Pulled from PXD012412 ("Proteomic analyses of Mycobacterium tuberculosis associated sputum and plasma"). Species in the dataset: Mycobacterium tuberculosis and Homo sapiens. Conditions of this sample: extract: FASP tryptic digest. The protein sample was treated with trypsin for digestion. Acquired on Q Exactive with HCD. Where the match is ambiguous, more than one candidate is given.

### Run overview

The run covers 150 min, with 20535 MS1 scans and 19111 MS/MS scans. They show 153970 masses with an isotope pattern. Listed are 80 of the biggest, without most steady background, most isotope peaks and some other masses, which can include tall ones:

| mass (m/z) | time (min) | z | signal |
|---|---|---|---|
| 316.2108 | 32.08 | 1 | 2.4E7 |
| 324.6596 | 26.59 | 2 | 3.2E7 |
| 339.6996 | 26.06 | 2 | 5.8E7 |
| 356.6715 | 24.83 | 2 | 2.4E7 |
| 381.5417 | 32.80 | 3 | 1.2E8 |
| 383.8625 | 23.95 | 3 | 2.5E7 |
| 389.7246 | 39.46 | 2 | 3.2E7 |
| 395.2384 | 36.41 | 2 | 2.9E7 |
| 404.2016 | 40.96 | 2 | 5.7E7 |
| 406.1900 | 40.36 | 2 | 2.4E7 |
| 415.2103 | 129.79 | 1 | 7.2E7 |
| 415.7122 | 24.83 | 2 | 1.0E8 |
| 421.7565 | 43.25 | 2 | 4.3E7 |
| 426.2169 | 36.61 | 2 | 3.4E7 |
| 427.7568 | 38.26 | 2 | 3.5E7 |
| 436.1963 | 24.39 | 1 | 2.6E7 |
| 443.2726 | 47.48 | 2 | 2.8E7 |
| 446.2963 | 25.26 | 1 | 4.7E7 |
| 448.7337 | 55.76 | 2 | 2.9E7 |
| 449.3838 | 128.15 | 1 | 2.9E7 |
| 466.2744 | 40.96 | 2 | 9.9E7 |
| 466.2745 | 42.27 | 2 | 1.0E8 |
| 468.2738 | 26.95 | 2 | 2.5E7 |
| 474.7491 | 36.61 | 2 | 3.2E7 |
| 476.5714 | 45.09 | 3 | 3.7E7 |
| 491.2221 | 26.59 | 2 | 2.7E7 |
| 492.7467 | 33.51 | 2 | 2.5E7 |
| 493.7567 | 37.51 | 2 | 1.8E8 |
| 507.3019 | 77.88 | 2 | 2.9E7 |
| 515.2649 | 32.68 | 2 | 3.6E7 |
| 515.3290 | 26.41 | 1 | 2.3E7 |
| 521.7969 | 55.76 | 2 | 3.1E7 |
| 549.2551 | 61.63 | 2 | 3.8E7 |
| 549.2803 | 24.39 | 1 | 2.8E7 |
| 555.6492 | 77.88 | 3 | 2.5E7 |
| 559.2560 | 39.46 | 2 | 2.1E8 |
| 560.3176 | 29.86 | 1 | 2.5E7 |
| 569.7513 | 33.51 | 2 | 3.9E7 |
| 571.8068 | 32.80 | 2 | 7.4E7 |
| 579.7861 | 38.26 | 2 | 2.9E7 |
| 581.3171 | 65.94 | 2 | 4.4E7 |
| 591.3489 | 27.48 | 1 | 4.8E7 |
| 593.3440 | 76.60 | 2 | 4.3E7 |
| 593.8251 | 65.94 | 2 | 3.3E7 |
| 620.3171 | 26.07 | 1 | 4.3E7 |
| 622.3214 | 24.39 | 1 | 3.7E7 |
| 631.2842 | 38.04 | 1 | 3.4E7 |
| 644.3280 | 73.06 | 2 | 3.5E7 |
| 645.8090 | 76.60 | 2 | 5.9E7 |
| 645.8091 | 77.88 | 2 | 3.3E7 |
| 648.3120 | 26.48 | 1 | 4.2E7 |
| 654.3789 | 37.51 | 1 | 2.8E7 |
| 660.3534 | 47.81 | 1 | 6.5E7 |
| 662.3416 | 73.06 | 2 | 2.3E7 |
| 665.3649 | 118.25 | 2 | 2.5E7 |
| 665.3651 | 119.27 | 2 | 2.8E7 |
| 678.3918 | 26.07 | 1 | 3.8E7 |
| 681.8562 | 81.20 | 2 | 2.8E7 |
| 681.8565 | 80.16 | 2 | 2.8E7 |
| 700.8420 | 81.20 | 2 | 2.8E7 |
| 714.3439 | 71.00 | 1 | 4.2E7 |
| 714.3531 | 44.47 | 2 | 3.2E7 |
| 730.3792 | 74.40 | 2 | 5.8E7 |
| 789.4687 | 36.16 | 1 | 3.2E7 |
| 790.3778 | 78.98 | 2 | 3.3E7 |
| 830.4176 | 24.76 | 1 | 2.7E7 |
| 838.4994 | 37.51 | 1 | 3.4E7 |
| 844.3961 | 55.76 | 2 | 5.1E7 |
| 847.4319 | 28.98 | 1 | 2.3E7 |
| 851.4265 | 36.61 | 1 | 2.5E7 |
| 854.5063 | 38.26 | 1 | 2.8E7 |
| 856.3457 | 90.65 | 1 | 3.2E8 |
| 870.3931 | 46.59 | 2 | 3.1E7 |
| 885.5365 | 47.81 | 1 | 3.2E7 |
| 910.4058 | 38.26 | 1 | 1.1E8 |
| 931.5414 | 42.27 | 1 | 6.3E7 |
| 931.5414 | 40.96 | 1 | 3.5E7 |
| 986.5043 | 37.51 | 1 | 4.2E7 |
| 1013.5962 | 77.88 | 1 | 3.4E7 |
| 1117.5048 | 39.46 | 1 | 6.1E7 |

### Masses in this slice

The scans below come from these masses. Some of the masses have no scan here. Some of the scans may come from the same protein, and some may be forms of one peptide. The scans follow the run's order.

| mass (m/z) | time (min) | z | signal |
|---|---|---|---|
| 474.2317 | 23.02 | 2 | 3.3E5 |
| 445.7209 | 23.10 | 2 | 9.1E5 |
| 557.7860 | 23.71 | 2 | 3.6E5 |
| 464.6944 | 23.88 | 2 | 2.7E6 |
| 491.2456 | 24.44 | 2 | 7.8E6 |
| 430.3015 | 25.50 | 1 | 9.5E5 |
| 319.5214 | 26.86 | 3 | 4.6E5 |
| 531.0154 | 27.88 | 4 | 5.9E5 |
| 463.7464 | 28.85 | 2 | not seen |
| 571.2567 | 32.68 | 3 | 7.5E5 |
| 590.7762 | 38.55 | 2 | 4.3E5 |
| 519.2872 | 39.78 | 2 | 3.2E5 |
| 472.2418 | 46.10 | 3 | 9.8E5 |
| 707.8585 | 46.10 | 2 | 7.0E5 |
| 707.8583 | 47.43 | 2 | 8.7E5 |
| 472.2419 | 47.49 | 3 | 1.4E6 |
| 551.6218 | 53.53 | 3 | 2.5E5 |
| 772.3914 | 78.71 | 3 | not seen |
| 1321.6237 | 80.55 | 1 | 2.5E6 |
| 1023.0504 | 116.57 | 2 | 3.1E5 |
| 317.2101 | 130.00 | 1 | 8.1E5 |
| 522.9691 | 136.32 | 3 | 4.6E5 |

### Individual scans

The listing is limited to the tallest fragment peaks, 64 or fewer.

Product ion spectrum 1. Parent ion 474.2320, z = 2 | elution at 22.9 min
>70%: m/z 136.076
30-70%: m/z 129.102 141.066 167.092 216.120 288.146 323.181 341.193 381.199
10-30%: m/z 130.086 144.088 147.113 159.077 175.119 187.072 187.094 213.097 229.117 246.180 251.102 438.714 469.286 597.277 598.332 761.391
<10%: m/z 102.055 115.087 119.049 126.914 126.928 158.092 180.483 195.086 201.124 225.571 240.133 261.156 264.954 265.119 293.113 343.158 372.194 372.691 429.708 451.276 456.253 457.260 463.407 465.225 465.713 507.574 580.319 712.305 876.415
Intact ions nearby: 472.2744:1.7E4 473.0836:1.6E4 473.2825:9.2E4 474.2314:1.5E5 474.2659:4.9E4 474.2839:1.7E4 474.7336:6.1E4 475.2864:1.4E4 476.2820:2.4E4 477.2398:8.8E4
Interpreted peaks: 147.113 y1 +K; 341.193 y2 +H(cam); 469.286 y3 +K; 598.332 y4 +E; 761.391 y5 +Y; 381.199 y5(2+); 876.415 y6 +D; 438.714 y6(2+); 187.072 b2 +AD; 129.102 y1-18; 130.086 y1-17; 323.181 y2-18; 451.276 y3-18; 580.319 y4-18; 372.194 y5-18(2+); 372.691 y5-17(2+); 429.708 y6-18(2+); 159.077 a2; 465.225 precursor-18(2+); 465.713 precursor-17(2+); 265.119 internal-YE-28; 293.113 internal-YE; 102.055 Imm-E; 136.076 Imm-Y
Plausible peptides:
* ADYEKH(cam)K: 75%
* something else: 25%

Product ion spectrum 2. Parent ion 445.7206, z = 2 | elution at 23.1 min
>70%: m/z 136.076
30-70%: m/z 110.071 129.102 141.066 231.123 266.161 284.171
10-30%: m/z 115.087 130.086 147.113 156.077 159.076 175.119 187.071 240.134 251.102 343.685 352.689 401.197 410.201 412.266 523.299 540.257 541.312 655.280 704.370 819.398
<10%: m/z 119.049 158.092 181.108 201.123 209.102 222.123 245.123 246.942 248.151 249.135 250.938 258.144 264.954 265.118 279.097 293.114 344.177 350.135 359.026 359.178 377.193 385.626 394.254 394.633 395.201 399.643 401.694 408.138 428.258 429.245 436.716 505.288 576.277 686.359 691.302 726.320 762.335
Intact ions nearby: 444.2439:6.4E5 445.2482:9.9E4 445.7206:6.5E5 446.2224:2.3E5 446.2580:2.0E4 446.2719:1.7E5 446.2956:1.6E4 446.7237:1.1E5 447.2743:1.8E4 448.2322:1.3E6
Interpreted peaks: 147.113 y1 +K; 284.171 y2 +H; 412.266 y3 +K; 541.312 y4 +E; 704.370 y5 +Y; 352.689 y5(2+); 819.398 y6 +D; 410.201 y6(2+); 187.071 b2 +AD; 350.135 b3 +Y; 129.102 y1-18; 130.086 y1-17; 266.161 y2-18; 394.254 y3-18; 523.299 y4-18; 686.359 y5-18; 343.685 y5-18(2+); 344.177 y5-17(2+); 401.197 y6-18(2+); 401.694 y6-17(2+); 726.320 b6-18; 159.076 a2; 436.716 precursor-18(2+); 240.134 internal-EK-18; 251.102 internal-DY-28; 258.144 internal-EK; 265.118 internal-YE-28; 279.097 internal-DY; 293.114 internal-YE; 377.193 internal-EKH-18; 395.201 internal-EKH; 408.138 internal-DYE; 110.071 Imm-H; 136.076 Imm-Y
Plausible peptides:
* ADYEKHK: 99%

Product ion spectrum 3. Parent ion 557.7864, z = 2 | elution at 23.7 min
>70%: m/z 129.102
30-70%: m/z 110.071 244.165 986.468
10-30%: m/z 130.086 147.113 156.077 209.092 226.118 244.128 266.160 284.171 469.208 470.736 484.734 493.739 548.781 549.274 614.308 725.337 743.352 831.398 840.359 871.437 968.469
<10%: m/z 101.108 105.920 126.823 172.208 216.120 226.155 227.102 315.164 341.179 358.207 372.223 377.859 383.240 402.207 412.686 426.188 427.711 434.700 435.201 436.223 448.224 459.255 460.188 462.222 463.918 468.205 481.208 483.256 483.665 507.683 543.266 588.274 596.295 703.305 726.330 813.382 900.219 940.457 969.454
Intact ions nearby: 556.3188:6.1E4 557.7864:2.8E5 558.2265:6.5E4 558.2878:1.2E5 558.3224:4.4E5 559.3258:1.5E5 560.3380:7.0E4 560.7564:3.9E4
Interpreted peaks: 147.113 y1 +K; 284.171 y2 +H; 383.240 y3 +V; 543.266 y4 +C(cam); 614.308 y5 +A; 743.352 y6 +E; 871.437 y7 +K; 436.223 y7(2+); 986.468 y8 +D; 493.739 y8(2+); 244.128 b2 +KD; 372.223 b3 +K; 831.398 b7; 968.469 b8 +H; 484.734 b8(2+); 129.102 y1-18; 130.086 y1-17; 266.160 y2-18; 725.337 y6-18; 726.330 y6-17; 427.711 y7-17(2+); 969.454 y8-17; 226.118 b2-18; 227.102 b2-17; 483.256 b4-18; 813.382 b7-18; 101.108 a1; 548.781 precursor-18(2+); 549.274 precursor-17(2+); 460.188 internal-EAC(cam)V; 110.071 Imm-H
Plausible peptides:
* KDKEAC(cam)VHK: 99%

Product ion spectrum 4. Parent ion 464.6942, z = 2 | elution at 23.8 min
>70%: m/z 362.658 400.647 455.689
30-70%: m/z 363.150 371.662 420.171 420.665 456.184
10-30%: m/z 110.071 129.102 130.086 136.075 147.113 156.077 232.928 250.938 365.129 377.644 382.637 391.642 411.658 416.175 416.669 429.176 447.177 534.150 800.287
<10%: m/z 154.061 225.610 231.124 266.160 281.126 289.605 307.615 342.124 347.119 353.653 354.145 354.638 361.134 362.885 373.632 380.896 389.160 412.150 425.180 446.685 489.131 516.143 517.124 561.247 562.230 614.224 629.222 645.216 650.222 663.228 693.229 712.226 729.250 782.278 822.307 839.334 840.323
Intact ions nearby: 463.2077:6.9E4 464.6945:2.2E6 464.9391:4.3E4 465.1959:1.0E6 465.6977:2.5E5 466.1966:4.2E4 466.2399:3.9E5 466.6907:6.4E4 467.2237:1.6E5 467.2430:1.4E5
Against scan 2, this peptide measures about 37.95 Da heavier. Shared peaks include scan 2's y1. Shifted by that mass, divided by the ion's charge: scan 2's y5(2+) to 371.662, y6(2+) to 429.176.
Interpreted peaks: 147.113 y1 +K; 371.662 y5(2+); 429.176 y6(2+) +D; 517.124 b4; 645.216 b5 +K; 782.278 b6 +H; 391.642 b6(2+); 129.102 y1-18; 130.086 y1-17; 266.160 y2-18; 561.247 y4-18; 562.230 y4-17; 281.126 y4-18(2+); 362.658 y5-18(2+); 363.150 y5-17(2+); 839.334 y6-18; 840.323 y6-17; 420.171 y6-18(2+); 420.665 y6-17(2+); 382.637 b6-18(2+); 489.131 a4; 455.689 precursor-18(2+); 456.184 precursor-17(2+); 110.071 Imm-H; 136.075 Imm-Y
Plausible peptides:
* ADYEKHK and a calcium ion in place of two protons (+37.947 Da), position not fixed by the fragments: 90%

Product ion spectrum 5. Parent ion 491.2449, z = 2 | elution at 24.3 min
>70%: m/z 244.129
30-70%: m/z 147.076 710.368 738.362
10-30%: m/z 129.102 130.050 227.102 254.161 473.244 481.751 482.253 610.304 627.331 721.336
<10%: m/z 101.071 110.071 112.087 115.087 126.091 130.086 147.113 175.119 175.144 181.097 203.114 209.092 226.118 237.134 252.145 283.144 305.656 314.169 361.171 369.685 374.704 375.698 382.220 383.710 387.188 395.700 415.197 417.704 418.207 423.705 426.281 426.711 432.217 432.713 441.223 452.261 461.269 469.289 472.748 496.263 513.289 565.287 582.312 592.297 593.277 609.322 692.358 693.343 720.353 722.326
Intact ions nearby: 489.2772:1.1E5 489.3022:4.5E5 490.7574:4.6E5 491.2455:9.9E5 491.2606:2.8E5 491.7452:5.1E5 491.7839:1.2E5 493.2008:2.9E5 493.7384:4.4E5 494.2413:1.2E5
Interpreted peaks: 147.076 y1 +Q; 244.129 y2 +P; 254.161 b2 +RP; 382.220 b3 +Q; 496.263 b5 +GG; 610.304 b6 +N; 305.656 b6(2+); 738.362 b7 +Q; 369.685 b7(2+); 418.207 b8(2+) +P; 130.050 y1-17; 226.118 y2-18; 227.102 y2-17; 237.134 b2-17; 592.297 b6-18; 593.277 b6-17; 720.353 b7-18; 721.336 b7-17; 361.171 b7-17(2+); 582.312 a6; 710.368 a7; 101.071 Imm-Q; 112.087 Imm-R-17
Plausible peptides:
* RPQGGNQPQ: 99%

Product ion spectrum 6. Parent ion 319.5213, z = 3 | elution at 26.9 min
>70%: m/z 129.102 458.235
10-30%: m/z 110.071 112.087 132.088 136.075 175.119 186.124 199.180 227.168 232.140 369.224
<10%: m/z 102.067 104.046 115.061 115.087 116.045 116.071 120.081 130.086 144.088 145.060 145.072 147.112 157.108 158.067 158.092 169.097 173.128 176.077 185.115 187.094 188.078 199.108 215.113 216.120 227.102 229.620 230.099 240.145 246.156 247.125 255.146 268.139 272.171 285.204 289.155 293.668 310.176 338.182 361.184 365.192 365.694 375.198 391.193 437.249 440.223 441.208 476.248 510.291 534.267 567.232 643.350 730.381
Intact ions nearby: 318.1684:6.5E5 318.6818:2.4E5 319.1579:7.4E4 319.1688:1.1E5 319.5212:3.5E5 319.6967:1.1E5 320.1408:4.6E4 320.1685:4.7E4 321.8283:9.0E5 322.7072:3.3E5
Interpreted peaks: 175.119 y1 +R; 361.184 y3 +AD; 458.235 y4 +P; 229.620 y4(2+); 293.668 y5(2+) +K; 643.350 y6 +G; 157.108 y1-18; 158.092 y1-17; 440.223 y4-18; 441.208 y4-17; 173.128 a2; 112.087 Imm-R-17
Plausible peptides:
* SILGKPADR: 99%

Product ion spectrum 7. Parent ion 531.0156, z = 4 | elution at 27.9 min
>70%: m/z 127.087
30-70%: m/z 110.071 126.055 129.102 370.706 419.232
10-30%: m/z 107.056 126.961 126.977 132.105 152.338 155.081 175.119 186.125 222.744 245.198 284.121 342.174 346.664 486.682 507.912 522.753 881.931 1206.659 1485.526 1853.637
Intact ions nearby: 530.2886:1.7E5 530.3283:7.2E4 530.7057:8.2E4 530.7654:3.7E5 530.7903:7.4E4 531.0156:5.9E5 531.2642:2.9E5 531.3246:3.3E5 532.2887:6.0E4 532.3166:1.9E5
Interpreted peaks: -
Plausible peptides: unknown

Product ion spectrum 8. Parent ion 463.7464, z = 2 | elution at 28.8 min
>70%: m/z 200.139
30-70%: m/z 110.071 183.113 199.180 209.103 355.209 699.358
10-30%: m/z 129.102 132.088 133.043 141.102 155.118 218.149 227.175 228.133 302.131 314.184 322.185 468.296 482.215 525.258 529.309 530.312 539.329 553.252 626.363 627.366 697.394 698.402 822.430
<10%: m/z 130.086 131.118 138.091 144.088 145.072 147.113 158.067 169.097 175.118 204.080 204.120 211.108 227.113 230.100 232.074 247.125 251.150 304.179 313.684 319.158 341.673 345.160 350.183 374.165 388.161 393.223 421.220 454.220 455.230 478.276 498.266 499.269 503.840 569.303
Interpreted peaks: 147.113 y1 +K; 218.149 y2 +A; 355.209 y3 +H; 468.296 y4 +I; 539.329 y5 +A; 699.358 y6 +C(cam); 350.183 y6(2+); 228.133 b2 +NL; 388.161 b3 +C(cam); 129.102 y1-18; 130.086 y1-17; 341.673 y6-17(2+); 211.108 b2-17; 200.139 a2; 455.230 precursor-17(2+); 322.185 internal-AIH; 345.160 internal-LC(cam)A; 393.223 internal-AIHA; 482.215 internal-C(cam)AIH; 110.071 Imm-H; 133.043 Imm-C(cam)
Plausible peptides:
* NLC(cam)AIHAK: 99%

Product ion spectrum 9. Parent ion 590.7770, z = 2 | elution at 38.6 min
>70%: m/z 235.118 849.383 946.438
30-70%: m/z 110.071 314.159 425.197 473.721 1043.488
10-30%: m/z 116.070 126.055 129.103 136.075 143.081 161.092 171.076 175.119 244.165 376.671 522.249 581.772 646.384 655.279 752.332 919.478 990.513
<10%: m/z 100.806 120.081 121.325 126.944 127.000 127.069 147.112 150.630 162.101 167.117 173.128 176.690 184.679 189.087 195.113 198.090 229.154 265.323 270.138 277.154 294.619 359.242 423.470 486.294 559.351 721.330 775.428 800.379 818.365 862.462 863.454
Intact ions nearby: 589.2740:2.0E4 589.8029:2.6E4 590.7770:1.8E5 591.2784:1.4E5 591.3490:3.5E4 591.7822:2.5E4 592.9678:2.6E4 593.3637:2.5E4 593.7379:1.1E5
Interpreted peaks: -
Plausible peptides: no confident match

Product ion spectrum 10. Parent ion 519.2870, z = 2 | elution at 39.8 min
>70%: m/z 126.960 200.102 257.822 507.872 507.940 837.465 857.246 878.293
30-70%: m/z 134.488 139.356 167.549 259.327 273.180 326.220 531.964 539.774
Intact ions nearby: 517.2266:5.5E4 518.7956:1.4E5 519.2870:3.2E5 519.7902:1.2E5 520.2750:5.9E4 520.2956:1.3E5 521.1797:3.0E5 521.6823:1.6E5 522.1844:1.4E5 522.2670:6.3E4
Interpreted peaks: -
Plausible peptides: none found

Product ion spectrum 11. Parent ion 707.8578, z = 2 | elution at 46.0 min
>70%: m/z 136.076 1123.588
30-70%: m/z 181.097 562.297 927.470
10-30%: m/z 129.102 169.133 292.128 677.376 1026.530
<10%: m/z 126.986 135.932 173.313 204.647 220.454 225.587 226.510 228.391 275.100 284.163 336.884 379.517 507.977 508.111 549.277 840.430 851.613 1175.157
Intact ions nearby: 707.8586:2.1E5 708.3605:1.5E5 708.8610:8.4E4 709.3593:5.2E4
Interpreted peaks: 549.277 y4; 677.376 y5 +K; 840.430 y6 +Y; 927.470 y7 +S; 1026.530 y8 +V; 1123.588 y9 +P; 562.297 y9(2+); 292.128 b2 +YQ; 275.100 b2-17; 136.076 Imm-Y
Plausible peptides:
* YQPVSYKLC(cam)TR: 99%

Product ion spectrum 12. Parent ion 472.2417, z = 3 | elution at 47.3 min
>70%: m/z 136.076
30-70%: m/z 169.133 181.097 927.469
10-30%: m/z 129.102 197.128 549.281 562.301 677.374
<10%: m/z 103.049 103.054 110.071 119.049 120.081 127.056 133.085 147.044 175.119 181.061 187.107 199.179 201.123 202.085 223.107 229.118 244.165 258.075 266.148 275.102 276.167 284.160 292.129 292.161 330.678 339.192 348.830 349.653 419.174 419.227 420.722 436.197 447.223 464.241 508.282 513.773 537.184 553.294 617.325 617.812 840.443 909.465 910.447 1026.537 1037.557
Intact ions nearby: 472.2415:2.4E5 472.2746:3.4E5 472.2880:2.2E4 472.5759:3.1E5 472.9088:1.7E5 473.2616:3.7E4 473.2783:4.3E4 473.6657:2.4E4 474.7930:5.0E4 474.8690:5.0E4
Same neutral mass as scan 11, in a different charge state. Recurring here: scan 11's b2, y4, y5, y6, y7, y8 and y9(2+).
Interpreted peaks: 175.119 y1 +R; 276.167 y2 +T; 436.197 y3 +C(cam); 549.281 y4 +L; 677.374 y5 +K; 339.192 y5(2+); 840.443 y6 +Y; 420.722 y6(2+); 927.469 y7 +S; 464.241 y7(2+); 1026.537 y8 +V; 513.773 y8(2+); 562.301 y9(2+) +P; 292.129 b2 +YQ; 419.174 y3-17; 330.678 y5-17(2+); 909.465 y7-18; 910.447 y7-17; 553.294 y9-18(2+); 617.325 y10-18(2+); 617.812 y10-17(2+); 275.102 b2-17; 169.133 internal-PV-28; 187.107 internal-VS; 197.128 internal-PV; 266.148 internal-PVS-18; 284.160 internal-PVS; 447.223 internal-PVSY; 136.076 Imm-Y
Plausible peptides:
* YQPVSYKLC(cam)TR: 99%

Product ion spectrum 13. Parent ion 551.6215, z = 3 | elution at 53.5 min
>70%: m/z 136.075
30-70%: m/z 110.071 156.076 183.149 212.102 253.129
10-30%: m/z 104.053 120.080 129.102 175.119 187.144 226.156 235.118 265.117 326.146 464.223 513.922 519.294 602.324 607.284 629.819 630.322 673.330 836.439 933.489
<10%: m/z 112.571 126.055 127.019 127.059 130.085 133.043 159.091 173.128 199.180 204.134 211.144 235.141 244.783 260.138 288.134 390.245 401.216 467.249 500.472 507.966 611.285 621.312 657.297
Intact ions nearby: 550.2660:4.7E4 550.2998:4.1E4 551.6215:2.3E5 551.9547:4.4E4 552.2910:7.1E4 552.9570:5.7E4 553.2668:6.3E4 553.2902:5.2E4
Interpreted peaks: 156.076 y1 +H; 253.129 y2 +P; 464.223 y4 +PN; 611.285 y5 +F; 836.439 y7 +PK; 933.489 y8 +P; 467.249 y8(2+); 629.819 y11(2+) +PNN; 673.330 y12(2+) +S; 211.144 b2 +LP; 235.118 y2-18; 183.149 a2; 326.146 internal-PNN; 607.284 internal-PPSPNN; 110.071 Imm-H; 120.080 Imm-F; 630.322 y11(2+)+i
Plausible peptides:
* LPPSPNNPPKFPNPH: 99%

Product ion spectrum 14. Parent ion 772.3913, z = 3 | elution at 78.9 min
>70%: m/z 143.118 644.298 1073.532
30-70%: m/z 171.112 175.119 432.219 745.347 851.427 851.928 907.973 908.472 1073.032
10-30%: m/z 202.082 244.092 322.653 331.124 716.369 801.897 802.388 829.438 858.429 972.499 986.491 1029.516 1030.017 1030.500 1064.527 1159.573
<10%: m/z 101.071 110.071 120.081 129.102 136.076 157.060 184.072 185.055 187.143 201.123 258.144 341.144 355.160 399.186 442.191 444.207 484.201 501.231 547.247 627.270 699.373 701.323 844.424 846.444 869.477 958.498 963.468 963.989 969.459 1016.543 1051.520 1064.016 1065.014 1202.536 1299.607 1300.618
Interpreted peaks: 175.119 y1 +R; 432.219 y3 +QE; 547.247 y4 +D; 644.298 y5 +P; 322.653 y5(2+); 745.347 y6 +T; 858.429 y7 +L; 986.491 y8 +Q; 1299.607 y11 +PTD; 801.897 y13(2+) +RF; 851.427 y14(2+) +V; 907.973 y15(2+) +I; 972.499 y16(2+) +E; 1029.516 y17(2+) +N; 1073.032 y18(2+) +S; 171.112 b2 +AV; 258.144 b3 +S; 501.231 b5 +NE; 869.477 b8 +IVR; 1016.543 b9 +F; 627.270 y5-17; 969.459 y8-17; 963.989 y16-17(2+); 1064.016 y18-18(2+); 1064.527 y18-17(2+); 355.160 b4-17; 484.201 b5-17; 143.118 a2; 184.072 internal-SN-18; 202.082 internal-SN; 244.092 internal-NE; 331.124 internal-SNE; 341.144 internal-PDQ; 442.191 internal-PTDQ; 444.207 internal-SNEI; 101.071 Imm-Q; 120.081 Imm-F; 851.928 y14(2+)+i; 908.472 y15(2+)+i; 1030.017 y17(2+)+i; 1073.532 y18(2+)+i; 1300.618 y11+i
Plausible peptides:
* AVSNEIVRFPTDQLTPDQER: 99%

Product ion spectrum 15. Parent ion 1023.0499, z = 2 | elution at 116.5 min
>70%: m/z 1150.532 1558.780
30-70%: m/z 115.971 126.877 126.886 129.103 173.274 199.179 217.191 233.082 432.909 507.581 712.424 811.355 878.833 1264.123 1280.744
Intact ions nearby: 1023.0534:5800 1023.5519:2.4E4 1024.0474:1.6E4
Interpreted peaks: 1558.780 y13
Plausible peptides:
* KGIWLEAGKALDYYM(ox)LR isolated at M+2: 50%
* something else: 50%

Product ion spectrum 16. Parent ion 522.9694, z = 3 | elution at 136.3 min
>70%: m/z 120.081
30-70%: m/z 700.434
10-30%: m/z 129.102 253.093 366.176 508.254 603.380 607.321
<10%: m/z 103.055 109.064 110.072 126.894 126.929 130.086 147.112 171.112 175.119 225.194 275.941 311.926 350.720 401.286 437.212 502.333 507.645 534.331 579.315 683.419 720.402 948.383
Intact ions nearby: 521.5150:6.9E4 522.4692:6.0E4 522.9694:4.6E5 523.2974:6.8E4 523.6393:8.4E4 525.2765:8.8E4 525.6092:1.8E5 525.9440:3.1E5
Interpreted peaks: 175.119 y1 +R; 401.286 y3 +LI; 502.333 y4 +T; 603.380 y5 +T; 700.434 y6 +P; 350.720 y6(2+); 253.093 b2 +DH; 366.176 b3 +L; 437.212 b4 +A; 508.254 b5 +A; 607.321 b6 +V; 720.402 b7 +L; 171.112 internal-AV; 110.072 Imm-H; 120.081 Imm-F
Plausible peptides:
* DHLAAVLFPTTLIR: 99%

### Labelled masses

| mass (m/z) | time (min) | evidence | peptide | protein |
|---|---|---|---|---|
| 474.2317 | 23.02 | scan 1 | ADYEKH(cam)K (uncertain) | Immunoglobulin kappa light chain (P0DOX7) (or a close relative), if the peptide is right |
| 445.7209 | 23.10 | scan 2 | ADYEKHK | Immunoglobulin kappa light chain (P0DOX7) (or a close relative) |
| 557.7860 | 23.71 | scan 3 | KDKEAC(cam)VHK | TF |
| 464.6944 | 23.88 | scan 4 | ADYEKHK plus a calcium ion in place of two protons (+37.947 Da), site not determined | Immunoglobulin kappa light chain (P0DOX7) (or a close relative) |
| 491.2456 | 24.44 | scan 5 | RPQGGNQPQ | PRB3 (or a close relative) |
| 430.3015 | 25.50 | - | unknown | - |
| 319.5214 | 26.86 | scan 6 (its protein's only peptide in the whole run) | SILGKPADR | DDT (or a close relative) (rests on one peptide) |
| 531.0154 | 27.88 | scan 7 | unknown | - |
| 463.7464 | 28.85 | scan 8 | NLC(cam)AIHAK | H3C1 (or a close relative) |
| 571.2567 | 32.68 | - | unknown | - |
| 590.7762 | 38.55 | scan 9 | unknown | - |
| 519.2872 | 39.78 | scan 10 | unknown | - |
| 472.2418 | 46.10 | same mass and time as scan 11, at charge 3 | YQPVSYKLC(cam)TR | AMY1A (or a close relative) |
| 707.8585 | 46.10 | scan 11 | YQPVSYKLC(cam)TR | AMY1A (or a close relative) |
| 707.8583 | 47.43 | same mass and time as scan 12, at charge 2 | YQPVSYKLC(cam)TR | AMY1A (or a close relative) |
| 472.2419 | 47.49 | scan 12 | YQPVSYKLC(cam)TR | AMY1A (or a close relative) |
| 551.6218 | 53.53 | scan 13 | LPPSPNNPPKFPNPH | MUC7 |
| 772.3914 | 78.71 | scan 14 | AVSNEIVRFPTDQLTPDQER | MPO |
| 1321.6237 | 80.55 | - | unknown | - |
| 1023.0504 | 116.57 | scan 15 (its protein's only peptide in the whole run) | KGIWLEAGKALDYYM(ox)LR isolated at M+2 (uncertain) | TLN1, if the peptide is right (rests on one peptide) |
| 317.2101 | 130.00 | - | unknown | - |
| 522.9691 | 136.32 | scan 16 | DHLAAVLFPTTLIR | LEG1 |